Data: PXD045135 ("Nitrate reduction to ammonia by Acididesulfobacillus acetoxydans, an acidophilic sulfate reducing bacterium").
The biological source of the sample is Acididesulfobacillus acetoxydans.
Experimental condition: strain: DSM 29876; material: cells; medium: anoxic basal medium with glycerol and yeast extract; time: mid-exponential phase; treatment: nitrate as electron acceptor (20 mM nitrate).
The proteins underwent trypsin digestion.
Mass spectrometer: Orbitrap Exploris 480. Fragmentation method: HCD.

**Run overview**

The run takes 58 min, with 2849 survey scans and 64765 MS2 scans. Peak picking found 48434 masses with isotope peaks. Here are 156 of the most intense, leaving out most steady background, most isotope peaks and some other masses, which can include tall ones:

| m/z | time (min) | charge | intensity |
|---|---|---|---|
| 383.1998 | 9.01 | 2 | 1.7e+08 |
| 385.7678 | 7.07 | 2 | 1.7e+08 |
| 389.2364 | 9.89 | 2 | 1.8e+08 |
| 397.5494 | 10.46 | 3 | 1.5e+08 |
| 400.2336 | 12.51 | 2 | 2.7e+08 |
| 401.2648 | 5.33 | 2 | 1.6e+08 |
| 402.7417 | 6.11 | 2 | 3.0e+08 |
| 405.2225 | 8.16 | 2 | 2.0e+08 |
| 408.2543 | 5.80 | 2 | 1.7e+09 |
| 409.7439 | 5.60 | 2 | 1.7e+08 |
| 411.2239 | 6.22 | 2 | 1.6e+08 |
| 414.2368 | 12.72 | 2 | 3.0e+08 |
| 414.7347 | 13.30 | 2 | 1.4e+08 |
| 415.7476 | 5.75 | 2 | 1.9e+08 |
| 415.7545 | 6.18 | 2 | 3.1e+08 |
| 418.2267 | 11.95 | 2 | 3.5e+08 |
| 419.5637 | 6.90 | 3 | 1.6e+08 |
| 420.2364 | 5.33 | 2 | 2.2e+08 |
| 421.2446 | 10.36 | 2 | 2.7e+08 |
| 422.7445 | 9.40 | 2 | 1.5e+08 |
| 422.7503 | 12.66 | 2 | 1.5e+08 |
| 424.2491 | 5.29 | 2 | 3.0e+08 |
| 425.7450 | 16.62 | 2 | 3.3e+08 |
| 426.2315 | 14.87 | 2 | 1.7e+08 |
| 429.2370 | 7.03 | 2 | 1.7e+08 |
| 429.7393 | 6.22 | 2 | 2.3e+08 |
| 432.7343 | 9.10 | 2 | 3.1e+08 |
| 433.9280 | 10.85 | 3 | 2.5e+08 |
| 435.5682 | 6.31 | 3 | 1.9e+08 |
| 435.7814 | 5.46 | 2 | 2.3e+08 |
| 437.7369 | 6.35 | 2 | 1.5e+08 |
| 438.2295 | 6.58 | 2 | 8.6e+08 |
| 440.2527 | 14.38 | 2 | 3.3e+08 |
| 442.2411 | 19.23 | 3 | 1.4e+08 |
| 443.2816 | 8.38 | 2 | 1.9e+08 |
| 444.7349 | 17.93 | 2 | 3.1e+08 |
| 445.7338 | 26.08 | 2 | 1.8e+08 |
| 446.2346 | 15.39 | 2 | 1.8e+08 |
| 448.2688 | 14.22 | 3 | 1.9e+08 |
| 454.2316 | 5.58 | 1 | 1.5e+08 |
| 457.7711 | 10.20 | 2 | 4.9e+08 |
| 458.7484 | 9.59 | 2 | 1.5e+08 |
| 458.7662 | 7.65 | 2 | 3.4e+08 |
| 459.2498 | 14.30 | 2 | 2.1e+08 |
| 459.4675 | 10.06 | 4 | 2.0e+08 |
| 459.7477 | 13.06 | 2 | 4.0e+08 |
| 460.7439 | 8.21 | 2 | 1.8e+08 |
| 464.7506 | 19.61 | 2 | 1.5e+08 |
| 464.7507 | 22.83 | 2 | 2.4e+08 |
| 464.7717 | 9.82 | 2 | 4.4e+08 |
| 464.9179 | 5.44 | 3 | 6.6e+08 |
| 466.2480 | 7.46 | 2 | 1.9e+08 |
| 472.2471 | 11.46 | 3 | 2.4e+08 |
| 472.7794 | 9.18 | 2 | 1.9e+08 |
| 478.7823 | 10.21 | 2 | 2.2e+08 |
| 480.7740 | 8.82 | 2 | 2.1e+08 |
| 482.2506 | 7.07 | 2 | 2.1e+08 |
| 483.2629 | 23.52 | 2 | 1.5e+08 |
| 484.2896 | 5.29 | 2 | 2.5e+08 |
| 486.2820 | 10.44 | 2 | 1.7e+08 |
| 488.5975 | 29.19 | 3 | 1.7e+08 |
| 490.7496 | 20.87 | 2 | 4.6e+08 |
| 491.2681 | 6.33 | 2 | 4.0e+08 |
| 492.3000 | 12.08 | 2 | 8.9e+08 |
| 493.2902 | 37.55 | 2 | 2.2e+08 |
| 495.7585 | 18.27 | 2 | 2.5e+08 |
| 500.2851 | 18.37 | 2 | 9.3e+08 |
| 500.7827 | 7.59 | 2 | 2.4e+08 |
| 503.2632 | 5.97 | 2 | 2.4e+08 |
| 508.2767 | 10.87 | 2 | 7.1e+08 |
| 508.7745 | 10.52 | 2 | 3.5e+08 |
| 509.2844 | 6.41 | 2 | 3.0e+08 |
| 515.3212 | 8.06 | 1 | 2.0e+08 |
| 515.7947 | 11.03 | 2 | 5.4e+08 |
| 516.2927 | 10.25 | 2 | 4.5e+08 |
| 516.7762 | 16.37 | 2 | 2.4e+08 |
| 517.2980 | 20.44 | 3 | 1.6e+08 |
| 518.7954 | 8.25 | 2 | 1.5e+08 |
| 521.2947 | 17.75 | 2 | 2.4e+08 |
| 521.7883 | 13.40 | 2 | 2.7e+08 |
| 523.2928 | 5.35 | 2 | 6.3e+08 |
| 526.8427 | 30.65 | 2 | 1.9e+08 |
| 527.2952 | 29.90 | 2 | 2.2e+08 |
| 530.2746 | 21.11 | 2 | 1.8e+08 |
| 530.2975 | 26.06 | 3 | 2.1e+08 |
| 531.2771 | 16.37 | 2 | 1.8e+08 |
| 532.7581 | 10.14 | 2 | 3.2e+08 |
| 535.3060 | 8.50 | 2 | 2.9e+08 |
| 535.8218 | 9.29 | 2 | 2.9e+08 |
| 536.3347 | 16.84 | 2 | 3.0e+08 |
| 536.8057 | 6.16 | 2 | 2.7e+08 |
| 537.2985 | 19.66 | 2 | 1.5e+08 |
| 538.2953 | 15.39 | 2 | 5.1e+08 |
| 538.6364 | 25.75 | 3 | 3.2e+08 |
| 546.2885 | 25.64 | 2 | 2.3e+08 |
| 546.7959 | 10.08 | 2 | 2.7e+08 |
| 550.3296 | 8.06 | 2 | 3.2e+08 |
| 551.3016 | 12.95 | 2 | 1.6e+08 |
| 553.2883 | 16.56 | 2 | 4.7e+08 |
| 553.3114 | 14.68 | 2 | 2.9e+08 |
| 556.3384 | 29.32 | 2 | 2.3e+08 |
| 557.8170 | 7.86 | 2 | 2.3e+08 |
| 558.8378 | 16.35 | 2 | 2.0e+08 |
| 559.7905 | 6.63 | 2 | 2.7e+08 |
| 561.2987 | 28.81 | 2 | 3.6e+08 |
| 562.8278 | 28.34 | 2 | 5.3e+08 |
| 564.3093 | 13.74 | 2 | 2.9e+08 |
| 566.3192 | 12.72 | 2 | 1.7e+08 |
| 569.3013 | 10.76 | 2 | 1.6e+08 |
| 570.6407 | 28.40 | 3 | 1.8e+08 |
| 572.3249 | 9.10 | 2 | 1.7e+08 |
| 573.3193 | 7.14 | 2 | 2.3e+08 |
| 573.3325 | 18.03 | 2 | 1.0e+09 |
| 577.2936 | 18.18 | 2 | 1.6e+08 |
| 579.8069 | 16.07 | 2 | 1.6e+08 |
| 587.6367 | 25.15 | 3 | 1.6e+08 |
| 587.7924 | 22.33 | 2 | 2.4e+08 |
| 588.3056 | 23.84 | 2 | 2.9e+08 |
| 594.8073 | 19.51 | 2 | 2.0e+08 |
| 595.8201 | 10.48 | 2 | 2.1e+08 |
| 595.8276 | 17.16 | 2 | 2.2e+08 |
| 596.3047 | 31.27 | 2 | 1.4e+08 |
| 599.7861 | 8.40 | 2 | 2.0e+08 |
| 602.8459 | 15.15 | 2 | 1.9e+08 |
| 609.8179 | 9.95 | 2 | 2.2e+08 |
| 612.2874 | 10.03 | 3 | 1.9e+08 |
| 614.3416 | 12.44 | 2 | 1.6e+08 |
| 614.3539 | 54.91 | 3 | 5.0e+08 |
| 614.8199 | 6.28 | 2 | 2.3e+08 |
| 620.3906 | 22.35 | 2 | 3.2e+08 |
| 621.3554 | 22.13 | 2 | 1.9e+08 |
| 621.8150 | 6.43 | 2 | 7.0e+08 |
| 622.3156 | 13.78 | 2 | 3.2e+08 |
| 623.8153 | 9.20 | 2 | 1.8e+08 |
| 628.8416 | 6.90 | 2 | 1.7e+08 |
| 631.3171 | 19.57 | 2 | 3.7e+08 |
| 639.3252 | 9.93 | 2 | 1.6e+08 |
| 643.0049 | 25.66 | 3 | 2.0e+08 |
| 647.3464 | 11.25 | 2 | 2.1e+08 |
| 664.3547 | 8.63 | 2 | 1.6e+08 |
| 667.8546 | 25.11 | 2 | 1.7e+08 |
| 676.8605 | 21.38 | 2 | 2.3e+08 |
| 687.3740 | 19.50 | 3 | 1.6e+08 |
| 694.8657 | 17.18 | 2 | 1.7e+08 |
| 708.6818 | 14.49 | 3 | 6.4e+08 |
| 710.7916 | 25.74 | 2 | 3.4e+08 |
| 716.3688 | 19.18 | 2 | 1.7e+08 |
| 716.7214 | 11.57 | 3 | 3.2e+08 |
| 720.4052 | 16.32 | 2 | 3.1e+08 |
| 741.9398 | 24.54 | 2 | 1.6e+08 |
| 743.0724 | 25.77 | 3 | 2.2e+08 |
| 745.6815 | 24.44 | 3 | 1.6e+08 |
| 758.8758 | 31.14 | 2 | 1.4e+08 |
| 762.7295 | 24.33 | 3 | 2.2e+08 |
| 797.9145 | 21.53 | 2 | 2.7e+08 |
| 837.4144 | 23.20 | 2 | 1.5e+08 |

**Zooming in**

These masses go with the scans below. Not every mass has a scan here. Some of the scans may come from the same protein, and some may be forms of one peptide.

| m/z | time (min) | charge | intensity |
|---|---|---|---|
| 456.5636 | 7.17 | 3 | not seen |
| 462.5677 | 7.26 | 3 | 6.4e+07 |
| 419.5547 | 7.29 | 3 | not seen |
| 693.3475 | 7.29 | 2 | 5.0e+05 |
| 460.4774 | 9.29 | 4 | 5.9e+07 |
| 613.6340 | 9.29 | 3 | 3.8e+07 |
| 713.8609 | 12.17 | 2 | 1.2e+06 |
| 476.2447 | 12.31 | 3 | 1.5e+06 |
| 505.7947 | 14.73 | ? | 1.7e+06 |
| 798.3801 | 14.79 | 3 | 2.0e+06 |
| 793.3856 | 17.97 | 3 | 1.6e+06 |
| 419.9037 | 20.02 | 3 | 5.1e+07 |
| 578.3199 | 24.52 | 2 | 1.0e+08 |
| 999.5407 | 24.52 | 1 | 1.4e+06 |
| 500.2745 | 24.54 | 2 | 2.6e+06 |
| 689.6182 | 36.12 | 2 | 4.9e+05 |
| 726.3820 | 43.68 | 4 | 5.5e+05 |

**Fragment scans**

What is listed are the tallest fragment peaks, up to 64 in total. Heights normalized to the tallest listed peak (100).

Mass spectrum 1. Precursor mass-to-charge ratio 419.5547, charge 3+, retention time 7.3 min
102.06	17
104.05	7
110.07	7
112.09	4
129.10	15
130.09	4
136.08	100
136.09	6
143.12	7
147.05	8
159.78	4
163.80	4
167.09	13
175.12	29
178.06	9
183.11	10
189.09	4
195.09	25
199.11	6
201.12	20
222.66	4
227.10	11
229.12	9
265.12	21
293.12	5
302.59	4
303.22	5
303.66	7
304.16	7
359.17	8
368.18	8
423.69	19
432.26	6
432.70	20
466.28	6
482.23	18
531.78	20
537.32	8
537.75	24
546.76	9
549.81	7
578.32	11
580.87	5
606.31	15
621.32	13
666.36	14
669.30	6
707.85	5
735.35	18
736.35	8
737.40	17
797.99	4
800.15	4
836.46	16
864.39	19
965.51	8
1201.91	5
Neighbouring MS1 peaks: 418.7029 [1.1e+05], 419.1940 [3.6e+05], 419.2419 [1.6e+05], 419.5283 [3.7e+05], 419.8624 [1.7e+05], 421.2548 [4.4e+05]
Candidates, best first: {"GHPEVAEAYKR": "high, 99%"}
Explained peaks: 175.12 -> y1, 303.22 -> y2, 466.28 -> y3, 537.32 -> y4, 666.36 -> y5, 737.40 -> y6, 836.46 -> y7, 965.51 -> y8, 531.78 -> y9²⁺, 195.09 -> b2, 167.09 -> a2, 102.06 -> imm. E, 110.07 -> imm. H, 112.09 -> imm. R-NH3, 136.08 -> imm. Y

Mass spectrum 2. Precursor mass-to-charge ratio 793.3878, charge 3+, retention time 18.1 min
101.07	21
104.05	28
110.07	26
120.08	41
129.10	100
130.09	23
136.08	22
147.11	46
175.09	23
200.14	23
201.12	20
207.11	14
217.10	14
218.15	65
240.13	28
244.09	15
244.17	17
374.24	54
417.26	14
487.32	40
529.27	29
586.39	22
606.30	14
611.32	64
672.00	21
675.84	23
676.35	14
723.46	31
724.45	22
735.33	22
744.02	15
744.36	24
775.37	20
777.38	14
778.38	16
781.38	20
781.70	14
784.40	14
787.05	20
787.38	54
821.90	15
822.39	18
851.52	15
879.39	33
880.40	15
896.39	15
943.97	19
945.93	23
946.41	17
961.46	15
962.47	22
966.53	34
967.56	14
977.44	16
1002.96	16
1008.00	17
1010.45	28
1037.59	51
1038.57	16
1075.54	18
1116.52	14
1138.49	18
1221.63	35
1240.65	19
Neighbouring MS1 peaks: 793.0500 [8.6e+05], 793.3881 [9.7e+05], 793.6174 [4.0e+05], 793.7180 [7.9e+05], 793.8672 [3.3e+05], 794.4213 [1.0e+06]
Candidates, best first: {"FSEKNESGM(+15.99)QWADQHVIGVAK via the M+1 peak": "fairly high, 90%"}
Explained peaks: 147.11 -> y1, 218.15 -> y2, 374.24 -> y4, 487.32 -> y5, 244.17 -> y5²⁺, 586.39 -> y6, 723.46 -> y7, 851.52 -> y8, 966.53 -> y9, 1037.59 -> y10, 676.35 -> y12²⁺, 778.38 -> y14²⁺, 821.90 -> y15²⁺, 672.00 -> y18³⁺, 744.02 -> y20³⁺, 735.33 -> b6, 879.39 -> b8, 896.39 -> b15²⁺, 129.10 -> y1-H2O, 130.09 -> y1-NH3, 200.14 -> y2-H2O, 201.12 -> y2-NH3, 217.10 -> b2-H2O, 207.11 -> a2, 787.05 -> parent-H2O³⁺, 787.38 -> parent-NH3³⁺, 244.09 -> int(NE), 101.07 -> imm. Q, 104.05 -> imm. M, 110.07 -> imm. H, 120.08 -> imm. F, 744.36 -> y20³⁺ M+1

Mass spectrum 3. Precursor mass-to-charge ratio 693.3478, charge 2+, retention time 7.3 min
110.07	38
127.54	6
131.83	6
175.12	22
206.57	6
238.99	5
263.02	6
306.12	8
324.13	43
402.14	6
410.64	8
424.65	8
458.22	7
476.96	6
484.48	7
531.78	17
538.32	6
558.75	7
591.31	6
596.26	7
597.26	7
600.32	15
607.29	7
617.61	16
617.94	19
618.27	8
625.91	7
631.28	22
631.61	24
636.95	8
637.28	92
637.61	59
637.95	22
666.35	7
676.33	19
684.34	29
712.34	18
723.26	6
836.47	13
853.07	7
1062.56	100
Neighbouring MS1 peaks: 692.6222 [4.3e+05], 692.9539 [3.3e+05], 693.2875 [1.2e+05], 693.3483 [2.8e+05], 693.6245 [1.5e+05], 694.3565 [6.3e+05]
Relative to scan 1, the neutral mass is about 129.04 Da heavier. Recurring here: that scan's y1, y7 and y9²⁺. Moved by the same mass: that scan's b2 to 324.13 (b3 here).
Candidates, best first: {"EGHPEVAEAYKR": "fairly high, 90%"}
Explained peaks: 175.12 -> y1, 836.47 -> y7, 1062.56 -> y9, 531.78 -> y9²⁺, 600.32 -> y10²⁺, 324.13 -> b3, 591.31 -> y10-H2O²⁺, 306.12 -> b3-H2O, 684.34 -> parent-H2O²⁺, 110.07 -> imm. H

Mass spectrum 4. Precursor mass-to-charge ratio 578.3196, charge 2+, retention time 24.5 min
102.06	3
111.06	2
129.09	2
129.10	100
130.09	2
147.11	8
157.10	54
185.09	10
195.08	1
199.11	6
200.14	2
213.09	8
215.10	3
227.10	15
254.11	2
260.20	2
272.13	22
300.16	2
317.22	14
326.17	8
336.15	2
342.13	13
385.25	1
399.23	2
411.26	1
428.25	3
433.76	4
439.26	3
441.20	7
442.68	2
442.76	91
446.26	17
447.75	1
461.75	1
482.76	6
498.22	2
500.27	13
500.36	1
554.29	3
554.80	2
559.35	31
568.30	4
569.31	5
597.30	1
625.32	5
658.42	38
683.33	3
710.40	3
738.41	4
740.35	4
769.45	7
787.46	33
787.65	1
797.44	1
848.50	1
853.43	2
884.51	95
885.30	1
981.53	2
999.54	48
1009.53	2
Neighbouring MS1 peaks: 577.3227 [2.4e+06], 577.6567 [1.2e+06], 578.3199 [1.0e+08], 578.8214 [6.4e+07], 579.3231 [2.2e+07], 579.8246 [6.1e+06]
Candidates, best first: {"GVDPEVIEGLK": "high, 99%"}
Explained peaks: 147.11 -> y1, 260.20 -> y2, 317.22 -> y3, 446.26 -> y4, 559.35 -> y5, 658.42 -> y6, 787.46 -> y7, 884.51 -> y8, 442.76 -> y8²⁺, 999.54 -> y9, 500.27 -> y9²⁺, 157.10 -> b2, 272.13 -> b3, 498.22 -> b5, 1009.53 -> b10, 130.09 -> y1-NH3, 428.25 -> y4-H2O, 769.45 -> y7-H2O, 433.76 -> y8-H2O²⁺, 981.53 -> y9-H2O, 254.11 -> b3-H2O, 129.10 -> a2, 569.31 -> parent-H2O²⁺, 185.09 -> int(DP-CO), 199.11 -> int(PE-CO), 213.09 -> int(DP), 215.10 -> int(VD), 227.10 -> int(PE), 300.16 -> int(IEG), 326.17 -> int(PEV), 342.13 -> int(DPE), 399.23 -> int(VIEG), 439.26 -> int(PEVI), 441.20 -> int(VDPE), 568.30 -> int(PEVIE), 625.32 -> int(PEVIEG), 102.06 -> imm. E

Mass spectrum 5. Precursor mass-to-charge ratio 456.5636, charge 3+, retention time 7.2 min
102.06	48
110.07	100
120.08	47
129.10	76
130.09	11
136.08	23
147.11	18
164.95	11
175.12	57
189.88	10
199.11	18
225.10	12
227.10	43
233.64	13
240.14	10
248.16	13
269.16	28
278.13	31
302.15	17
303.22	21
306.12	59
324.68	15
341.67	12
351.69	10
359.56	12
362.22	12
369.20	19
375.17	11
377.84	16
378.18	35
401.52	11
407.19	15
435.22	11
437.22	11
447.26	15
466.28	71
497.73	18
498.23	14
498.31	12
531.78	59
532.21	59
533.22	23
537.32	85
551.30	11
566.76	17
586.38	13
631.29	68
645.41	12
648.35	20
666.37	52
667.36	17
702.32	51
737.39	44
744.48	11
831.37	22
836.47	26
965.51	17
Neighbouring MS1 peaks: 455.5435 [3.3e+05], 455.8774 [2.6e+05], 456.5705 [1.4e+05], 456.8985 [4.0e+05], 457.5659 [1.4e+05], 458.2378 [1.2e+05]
Compared with scan 3, this peptide measures about 18.01 Da lighter. Recurring here: that scan's y1, y7 and y9²⁺. Moved by the same mass: that scan's b3 to 306.12.
Candidates, best first: {"(-18.01)-EGHPEVAEAYKR": "medium, 75%"}
Explained peaks: 175.12 -> y1, 303.22 -> y2, 466.28 -> y3, 233.64 -> y3²⁺, 537.32 -> y4, 269.16 -> y4²⁺, 666.37 -> y5, 737.39 -> y6, 369.20 -> y6²⁺, 836.47 -> y7, 965.51 -> y8, 531.78 -> y9²⁺, 306.12 -> b3, 532.21 -> b5, 631.29 -> b6, 702.32 -> b7, 831.37 -> b8, 648.35 -> y5-H2O, 324.68 -> y5-H2O²⁺, 407.19 -> b8-H2O²⁺, 278.13 -> a3, 199.11 -> int(PE-CO), 227.10 -> int(PE), 102.06 -> imm. E, 110.07 -> imm. H, 136.08 -> imm. Y

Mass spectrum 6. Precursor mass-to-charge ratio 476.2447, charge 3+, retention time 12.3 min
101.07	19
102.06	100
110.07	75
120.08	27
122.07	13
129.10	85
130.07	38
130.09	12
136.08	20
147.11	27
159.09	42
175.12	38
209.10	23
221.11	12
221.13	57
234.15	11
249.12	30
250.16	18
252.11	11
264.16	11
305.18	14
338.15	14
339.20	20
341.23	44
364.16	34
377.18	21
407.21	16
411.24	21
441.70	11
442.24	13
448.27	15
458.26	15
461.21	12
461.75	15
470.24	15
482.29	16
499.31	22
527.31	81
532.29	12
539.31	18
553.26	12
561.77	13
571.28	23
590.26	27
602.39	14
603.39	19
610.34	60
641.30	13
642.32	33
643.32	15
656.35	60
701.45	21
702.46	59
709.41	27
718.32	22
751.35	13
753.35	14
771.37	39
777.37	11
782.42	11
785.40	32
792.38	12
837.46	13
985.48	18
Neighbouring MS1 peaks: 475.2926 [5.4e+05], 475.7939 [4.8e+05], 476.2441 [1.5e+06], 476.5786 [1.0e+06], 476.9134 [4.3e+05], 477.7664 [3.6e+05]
Candidates, best first: {"RIAWEEAEHASK": "high, 99%"}
Explained peaks: 147.11 -> y1, 234.15 -> y2, 305.18 -> y3, 442.24 -> y4, 571.28 -> y5, 642.32 -> y6, 771.37 -> y7, 341.23 -> b3, 527.31 -> b4, 264.16 -> b4²⁺, 656.35 -> b5, 785.40 -> b6, 985.48 -> b8, 561.77 -> b9²⁺, 129.10 -> y1-H2O, 130.09 -> y1-NH3, 753.35 -> y7-H2O, 377.18 -> y7-H2O²⁺, 441.70 -> y8-H2O²⁺, 553.26 -> b9-NH3²⁺, 470.24 -> parent-H2O³⁺, 338.15 -> int(AEH), 102.06 -> imm. E, 110.07 -> imm. H, 159.09 -> imm. W

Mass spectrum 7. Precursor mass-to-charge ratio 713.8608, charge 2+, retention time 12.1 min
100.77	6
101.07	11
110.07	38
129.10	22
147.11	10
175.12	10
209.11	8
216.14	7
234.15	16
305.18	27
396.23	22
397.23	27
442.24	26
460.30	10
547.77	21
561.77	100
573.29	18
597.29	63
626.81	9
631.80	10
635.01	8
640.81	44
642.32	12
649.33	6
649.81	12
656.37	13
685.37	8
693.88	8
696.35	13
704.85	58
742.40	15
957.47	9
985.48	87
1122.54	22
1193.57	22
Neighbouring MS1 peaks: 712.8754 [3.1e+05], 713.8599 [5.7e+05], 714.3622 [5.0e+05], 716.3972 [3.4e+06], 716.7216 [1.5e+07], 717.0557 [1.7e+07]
The same neutral mass as scan 6, at another charge and at about the same time. Shared peaks include that scan's b8, b9²⁺, y1, y2, y3, y4 and y6.
Candidates, best first: {"RIAWEEAEHASK": "fairly high, 90%"}
Explained peaks: 147.11 -> y1, 234.15 -> y2, 305.18 -> y3, 442.24 -> y4, 642.32 -> y6, 985.48 -> b8, 1122.54 -> b9, 561.77 -> b9²⁺, 1193.57 -> b10, 597.29 -> b10²⁺, 640.81 -> b11²⁺, 129.10 -> y1-H2O, 216.14 -> y2-H2O, 626.81 -> y11-H2O²⁺, 631.80 -> b11-H2O²⁺, 704.85 -> parent-H2O²⁺, 209.11 -> int(HA), 110.07 -> imm. H

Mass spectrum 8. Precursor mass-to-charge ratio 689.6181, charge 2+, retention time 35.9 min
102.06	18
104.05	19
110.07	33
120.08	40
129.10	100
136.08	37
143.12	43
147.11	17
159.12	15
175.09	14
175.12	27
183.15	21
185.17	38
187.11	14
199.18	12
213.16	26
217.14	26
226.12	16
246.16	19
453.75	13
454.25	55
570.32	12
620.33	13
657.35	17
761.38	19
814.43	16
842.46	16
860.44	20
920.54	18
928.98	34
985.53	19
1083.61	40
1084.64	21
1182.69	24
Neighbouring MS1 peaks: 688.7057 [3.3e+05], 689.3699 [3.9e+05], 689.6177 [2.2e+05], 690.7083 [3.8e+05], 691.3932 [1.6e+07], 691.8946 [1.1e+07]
Candidates, best first: not identified

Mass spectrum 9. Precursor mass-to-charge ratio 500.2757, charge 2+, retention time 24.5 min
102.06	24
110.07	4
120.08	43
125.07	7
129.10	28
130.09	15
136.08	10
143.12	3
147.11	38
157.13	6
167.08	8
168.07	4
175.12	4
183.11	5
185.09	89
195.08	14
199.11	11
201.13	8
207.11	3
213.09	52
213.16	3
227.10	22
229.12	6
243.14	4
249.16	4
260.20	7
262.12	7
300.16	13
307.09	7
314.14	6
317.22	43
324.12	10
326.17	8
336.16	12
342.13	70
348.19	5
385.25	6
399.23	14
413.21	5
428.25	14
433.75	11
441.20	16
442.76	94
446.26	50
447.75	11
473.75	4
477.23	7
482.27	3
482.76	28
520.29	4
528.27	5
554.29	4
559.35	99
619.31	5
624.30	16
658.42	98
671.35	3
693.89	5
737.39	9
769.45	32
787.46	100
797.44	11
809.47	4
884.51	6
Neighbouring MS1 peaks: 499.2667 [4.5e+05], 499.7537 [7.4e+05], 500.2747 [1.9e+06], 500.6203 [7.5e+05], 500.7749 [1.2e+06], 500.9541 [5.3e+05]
Against scan 4, this peptide measures about 156.09 Da lighter. The two peak together, so the shorter may have broken off the longer in the ion source. Shared peaks include that scan's y2, y3, y4, y5, y6, y7, y8 and y8²⁺. Shifted by that mass: scan 4's b5 to 342.13 (b3 here).
Candidates, best first: {"DPEVIEGLK": "high, 99%"}
Explained peaks: 147.11 -> y1, 260.20 -> y2, 317.22 -> y3, 446.26 -> y4, 559.35 -> y5, 658.42 -> y6, 787.46 -> y7, 884.51 -> y8, 442.76 -> y8²⁺, 213.09 -> b2, 342.13 -> b3, 441.20 -> b4, 554.29 -> b5, 129.10 -> y1-H2O, 130.09 -> y1-NH3, 428.25 -> y4-H2O, 769.45 -> y7-H2O, 433.75 -> y8-H2O²⁺, 195.08 -> b2-H2O, 324.12 -> b3-H2O, 185.09 -> a2, 314.14 -> a3, 413.21 -> a4, 199.11 -> int(PE-CO), 201.13 -> int(EV-CO), 213.16 -> int(VI), 227.10 -> int(PE), 229.12 -> int(EV), 243.14 -> int(IE), 300.16 -> int(IEG), 326.17 -> int(PEV), 399.23 -> int(VIEG), 102.06 -> imm. E

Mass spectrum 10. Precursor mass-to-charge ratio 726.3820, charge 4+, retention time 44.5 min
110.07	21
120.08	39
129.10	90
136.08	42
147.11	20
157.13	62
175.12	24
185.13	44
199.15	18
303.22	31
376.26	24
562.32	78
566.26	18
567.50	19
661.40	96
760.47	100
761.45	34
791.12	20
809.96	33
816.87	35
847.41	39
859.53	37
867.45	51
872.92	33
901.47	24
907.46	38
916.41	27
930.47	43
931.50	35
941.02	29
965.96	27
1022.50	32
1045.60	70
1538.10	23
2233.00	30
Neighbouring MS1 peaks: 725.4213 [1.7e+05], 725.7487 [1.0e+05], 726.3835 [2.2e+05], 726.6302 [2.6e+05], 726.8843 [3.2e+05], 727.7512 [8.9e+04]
Candidates, best first: {"IAW(+31.99)EEAEHASKFAELLGEVVVADTKK": "very low, 35%"}
Explained peaks: 147.11 -> y1, 376.26 -> y3, 562.32 -> y5, 661.40 -> y6, 760.47 -> y7, 859.53 -> y8, 1045.60 -> y10, 809.96 -> y15²⁺, 930.47 -> y25³⁺, 185.13 -> b2, 872.92 -> b15²⁺, 1022.50 -> b18²⁺, 129.10 -> y1-H2O, 157.13 -> a2, 199.15 -> int(VV), 110.07 -> imm. H, 120.08 -> imm. F

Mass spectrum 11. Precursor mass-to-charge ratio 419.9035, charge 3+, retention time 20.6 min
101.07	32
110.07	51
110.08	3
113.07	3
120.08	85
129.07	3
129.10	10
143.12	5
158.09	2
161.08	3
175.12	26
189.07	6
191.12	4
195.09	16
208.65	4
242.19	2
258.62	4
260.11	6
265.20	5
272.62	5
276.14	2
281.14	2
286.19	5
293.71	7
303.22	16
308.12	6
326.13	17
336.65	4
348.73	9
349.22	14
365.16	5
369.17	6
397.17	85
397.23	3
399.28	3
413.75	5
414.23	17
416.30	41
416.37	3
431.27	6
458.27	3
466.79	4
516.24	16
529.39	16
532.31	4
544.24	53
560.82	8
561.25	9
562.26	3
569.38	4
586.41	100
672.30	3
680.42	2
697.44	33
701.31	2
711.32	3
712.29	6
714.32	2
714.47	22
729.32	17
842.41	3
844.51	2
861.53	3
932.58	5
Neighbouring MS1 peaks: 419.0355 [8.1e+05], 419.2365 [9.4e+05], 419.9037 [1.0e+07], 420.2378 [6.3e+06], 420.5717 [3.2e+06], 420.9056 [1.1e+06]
Candidates, best first: {"HGMAFQGLLKR": "high, 99%"}
Explained peaks: 175.12 -> y1, 303.22 -> y2, 416.30 -> y3, 208.65 -> y3²⁺, 529.39 -> y4, 265.20 -> y4²⁺, 586.41 -> y5, 293.71 -> y5²⁺, 714.47 -> y6, 861.53 -> y7, 431.27 -> y7²⁺, 932.58 -> y8, 466.79 -> y8²⁺, 532.31 -> y9²⁺, 560.82 -> y10²⁺, 195.09 -> b2, 326.13 -> b3, 397.17 -> b4, 544.24 -> b5, 272.62 -> b5²⁺, 672.30 -> b6, 336.65 -> b6²⁺, 729.32 -> b7, 365.16 -> b7²⁺, 158.09 -> y1-NH3, 286.19 -> y2-NH3, 399.28 -> y3-NH3, 569.38 -> y5-NH3, 697.44 -> y6-NH3, 349.22 -> y6-NH3²⁺, 844.51 -> y7-NH3, 458.27 -> y8-NH3²⁺, 308.12 -> b3-H2O, 712.29 -> b7-NH3, 369.17 -> a4, 516.24 -> a5, 414.23 -> parent-NH3³⁺, 161.08 -> int(GM-CO), 189.07 -> int(GM), 242.19 -> int(LK), 260.11 -> int(GMA), 276.14 -> int(FQ), 101.07 -> imm. Q, 110.07 -> imm. H, 120.08 -> imm. F

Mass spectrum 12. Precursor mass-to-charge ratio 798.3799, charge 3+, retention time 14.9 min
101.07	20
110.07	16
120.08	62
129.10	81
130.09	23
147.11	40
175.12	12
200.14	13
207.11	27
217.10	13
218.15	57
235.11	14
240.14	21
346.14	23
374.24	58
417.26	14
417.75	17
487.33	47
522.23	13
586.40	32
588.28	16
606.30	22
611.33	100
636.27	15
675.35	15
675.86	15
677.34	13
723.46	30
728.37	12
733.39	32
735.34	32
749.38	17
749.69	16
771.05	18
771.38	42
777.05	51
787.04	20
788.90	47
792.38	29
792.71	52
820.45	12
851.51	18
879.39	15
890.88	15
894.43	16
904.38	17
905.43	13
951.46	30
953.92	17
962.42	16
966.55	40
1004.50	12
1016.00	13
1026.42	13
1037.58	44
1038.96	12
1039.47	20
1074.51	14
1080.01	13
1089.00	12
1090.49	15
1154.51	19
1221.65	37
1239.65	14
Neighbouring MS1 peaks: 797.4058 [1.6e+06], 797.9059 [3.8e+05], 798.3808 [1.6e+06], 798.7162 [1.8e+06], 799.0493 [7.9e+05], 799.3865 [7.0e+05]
Candidates, best first: {"FSEKNESGM(+15.99)QW(+15.99)ADQHVIGVAK": "fairly high, 90%"}
Explained peaks: 147.11 -> y1, 218.15 -> y2, 374.24 -> y4, 487.33 -> y5, 586.40 -> y6, 723.46 -> y7, 851.51 -> y8, 966.55 -> y9, 1037.58 -> y10, 1239.65 -> y11, 894.43 -> y16²⁺, 951.46 -> y17²⁺, 677.34 -> y18³⁺, 1080.01 -> y19²⁺, 235.11 -> b2, 606.30 -> b5, 735.34 -> b6, 879.39 -> b8, 1026.42 -> b9, 904.38 -> b15²⁺, 953.92 -> b16²⁺, 1038.96 -> b18²⁺, 129.10 -> y1-H2O, 130.09 -> y1-NH3, 200.14 -> y2-H2O, 417.75 -> y8-NH3²⁺, 1221.65 -> y11-H2O, 611.33 -> y11-H2O²⁺, 675.35 -> y12-H2O²⁺, 675.86 -> y12-NH3²⁺, 749.38 -> y13-NH3²⁺, 217.10 -> b2-H2O, 346.14 -> b3-H2O, 588.28 -> b5-H2O, 1090.49 -> b10-CH4SO, 207.11 -> a2, 777.05 -> parent-CH4SO³⁺, 792.38 -> parent-H2O³⁺, 792.71 -> parent-NH3³⁺, 101.07 -> imm. Q, 110.07 -> imm. H, 120.08 -> imm. F

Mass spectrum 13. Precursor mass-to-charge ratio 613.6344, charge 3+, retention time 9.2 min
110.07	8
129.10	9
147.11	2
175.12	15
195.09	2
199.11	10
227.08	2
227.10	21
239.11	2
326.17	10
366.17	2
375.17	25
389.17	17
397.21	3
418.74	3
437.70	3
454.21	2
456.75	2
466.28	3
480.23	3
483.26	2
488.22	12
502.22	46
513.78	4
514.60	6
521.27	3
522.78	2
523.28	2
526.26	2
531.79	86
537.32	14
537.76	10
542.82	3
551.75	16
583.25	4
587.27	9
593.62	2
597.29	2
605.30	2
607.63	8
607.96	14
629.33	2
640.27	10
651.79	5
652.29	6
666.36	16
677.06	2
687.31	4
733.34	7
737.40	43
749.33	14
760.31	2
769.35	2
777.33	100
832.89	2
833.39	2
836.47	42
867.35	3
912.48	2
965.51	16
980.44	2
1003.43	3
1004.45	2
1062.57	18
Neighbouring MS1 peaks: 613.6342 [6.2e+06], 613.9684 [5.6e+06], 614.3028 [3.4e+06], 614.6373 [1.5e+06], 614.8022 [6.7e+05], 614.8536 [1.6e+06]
Against scan 3, the neutral mass is about 453.20 Da heavier. Shared peaks include that scan's y1, y7, y9 and y9²⁺. Shifted by that mass: scan 3's b3 to 777.33 (b7 here).
Candidates, best first: {"(-17.03)-QADREGHPEVAEAYKR": "high, 99%"}
Explained peaks: 175.12 -> y1, 466.28 -> y3, 537.32 -> y4, 666.36 -> y5, 737.40 -> y6, 836.47 -> y7, 418.74 -> y7²⁺, 965.51 -> y8, 483.26 -> y8²⁺, 1062.57 -> y9, 531.79 -> y9²⁺, 514.60 -> y13³⁺, 454.21 -> b4, 583.25 -> b5, 640.27 -> b6, 777.33 -> b7, 389.17 -> b7²⁺, 437.70 -> b8²⁺, 1003.43 -> b9, 502.22 -> b9²⁺, 551.75 -> b10²⁺, 587.27 -> b11²⁺, 651.79 -> b12²⁺, 687.31 -> b13²⁺, 832.89 -> b15²⁺, 522.78 -> y9-H2O²⁺, 760.31 -> b7-NH3, 749.33 -> a7, 607.63 -> parent-H2O³⁺, 607.96 -> parent-NH3³⁺, 195.09 -> int(GH), 199.11 -> int(PE-CO), 227.10 -> int(PE), 326.17 -> int(PEV), 397.21 -> int(PEVA), 480.23 -> int(REGH), 597.29 -> int(PEVAEA), 110.07 -> imm. H, 652.29 -> b12²⁺ M+1, 833.39 -> b15²⁺ M+1

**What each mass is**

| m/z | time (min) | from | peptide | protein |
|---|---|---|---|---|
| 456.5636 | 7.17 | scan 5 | (-18.01)-EGHPEVAEAYKR (uncertain) | Ferritin- like diiron domain protein (A0A8S0WDX7), if the peptide is right |
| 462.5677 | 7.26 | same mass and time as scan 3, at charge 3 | EGHPEVAEAYKR | Ferritin- like diiron domain protein (A0A8S0WDX7) |
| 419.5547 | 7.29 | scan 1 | GHPEVAEAYKR | Ferritin- like diiron domain protein (A0A8S0WDX7) |
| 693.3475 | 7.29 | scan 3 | EGHPEVAEAYKR | Ferritin- like diiron domain protein (A0A8S0WDX7) |
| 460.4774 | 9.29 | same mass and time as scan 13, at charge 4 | (-17.03)-QADREGHPEVAEAYKR | Ferritin- like diiron domain protein (A0A8S0WDX7) |
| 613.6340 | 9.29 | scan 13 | (-17.03)-QADREGHPEVAEAYKR | Ferritin- like diiron domain protein (A0A8S0WDX7) |
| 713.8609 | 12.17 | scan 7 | RIAWEEAEHASK | Ferritin- like diiron domain protein (A0A8S0WDX7) |
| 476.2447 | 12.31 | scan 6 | RIAWEEAEHASK | Ferritin- like diiron domain protein (A0A8S0WDX7) |
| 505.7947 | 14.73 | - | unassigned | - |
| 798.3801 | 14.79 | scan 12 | FSEKNESGM(+15.99)QW(+15.99)ADQHVIGVAK | Ferritin- like diiron domain protein (A0A8S0WDX7) |
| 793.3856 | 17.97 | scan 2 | FSEKNESGM(+15.99)QWADQHVIGVAK via the M+1 peak | Ferritin- like diiron domain protein (A0A8S0WDX7) |
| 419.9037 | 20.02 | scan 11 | HGMAFQGLLKR | Ferritin- like diiron domain protein (A0A8S0WDX7) |
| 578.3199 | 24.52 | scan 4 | GVDPEVIEGLK | Ferritin- like diiron domain protein (A0A8S0WDX7) |
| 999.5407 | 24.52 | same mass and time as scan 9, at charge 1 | DPEVIEGLK | Ferritin- like diiron domain protein (A0A8S0WDX7) |
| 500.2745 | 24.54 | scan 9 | DPEVIEGLK | Ferritin- like diiron domain protein (A0A8S0WDX7) |
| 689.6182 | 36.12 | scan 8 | unassigned | - |
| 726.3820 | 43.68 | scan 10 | IAW(+31.99)EEAEHASKFAELLGEVVVADTKK (only a guess) | Ferritin- like diiron domain protein (A0A8S0WDX7), if the peptide is right |

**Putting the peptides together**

- Scans 1, 2, 3, 4, 6, 7, 9, 11, 12 and 13: 8 peptides of Ferritin- like diiron domain protein (DEACI_0288, A0A8S0WDX7). These scans cover residues 32-63, 82-108 and 168-178 of its 180 residues. Scans 5 and 10 may belong here too.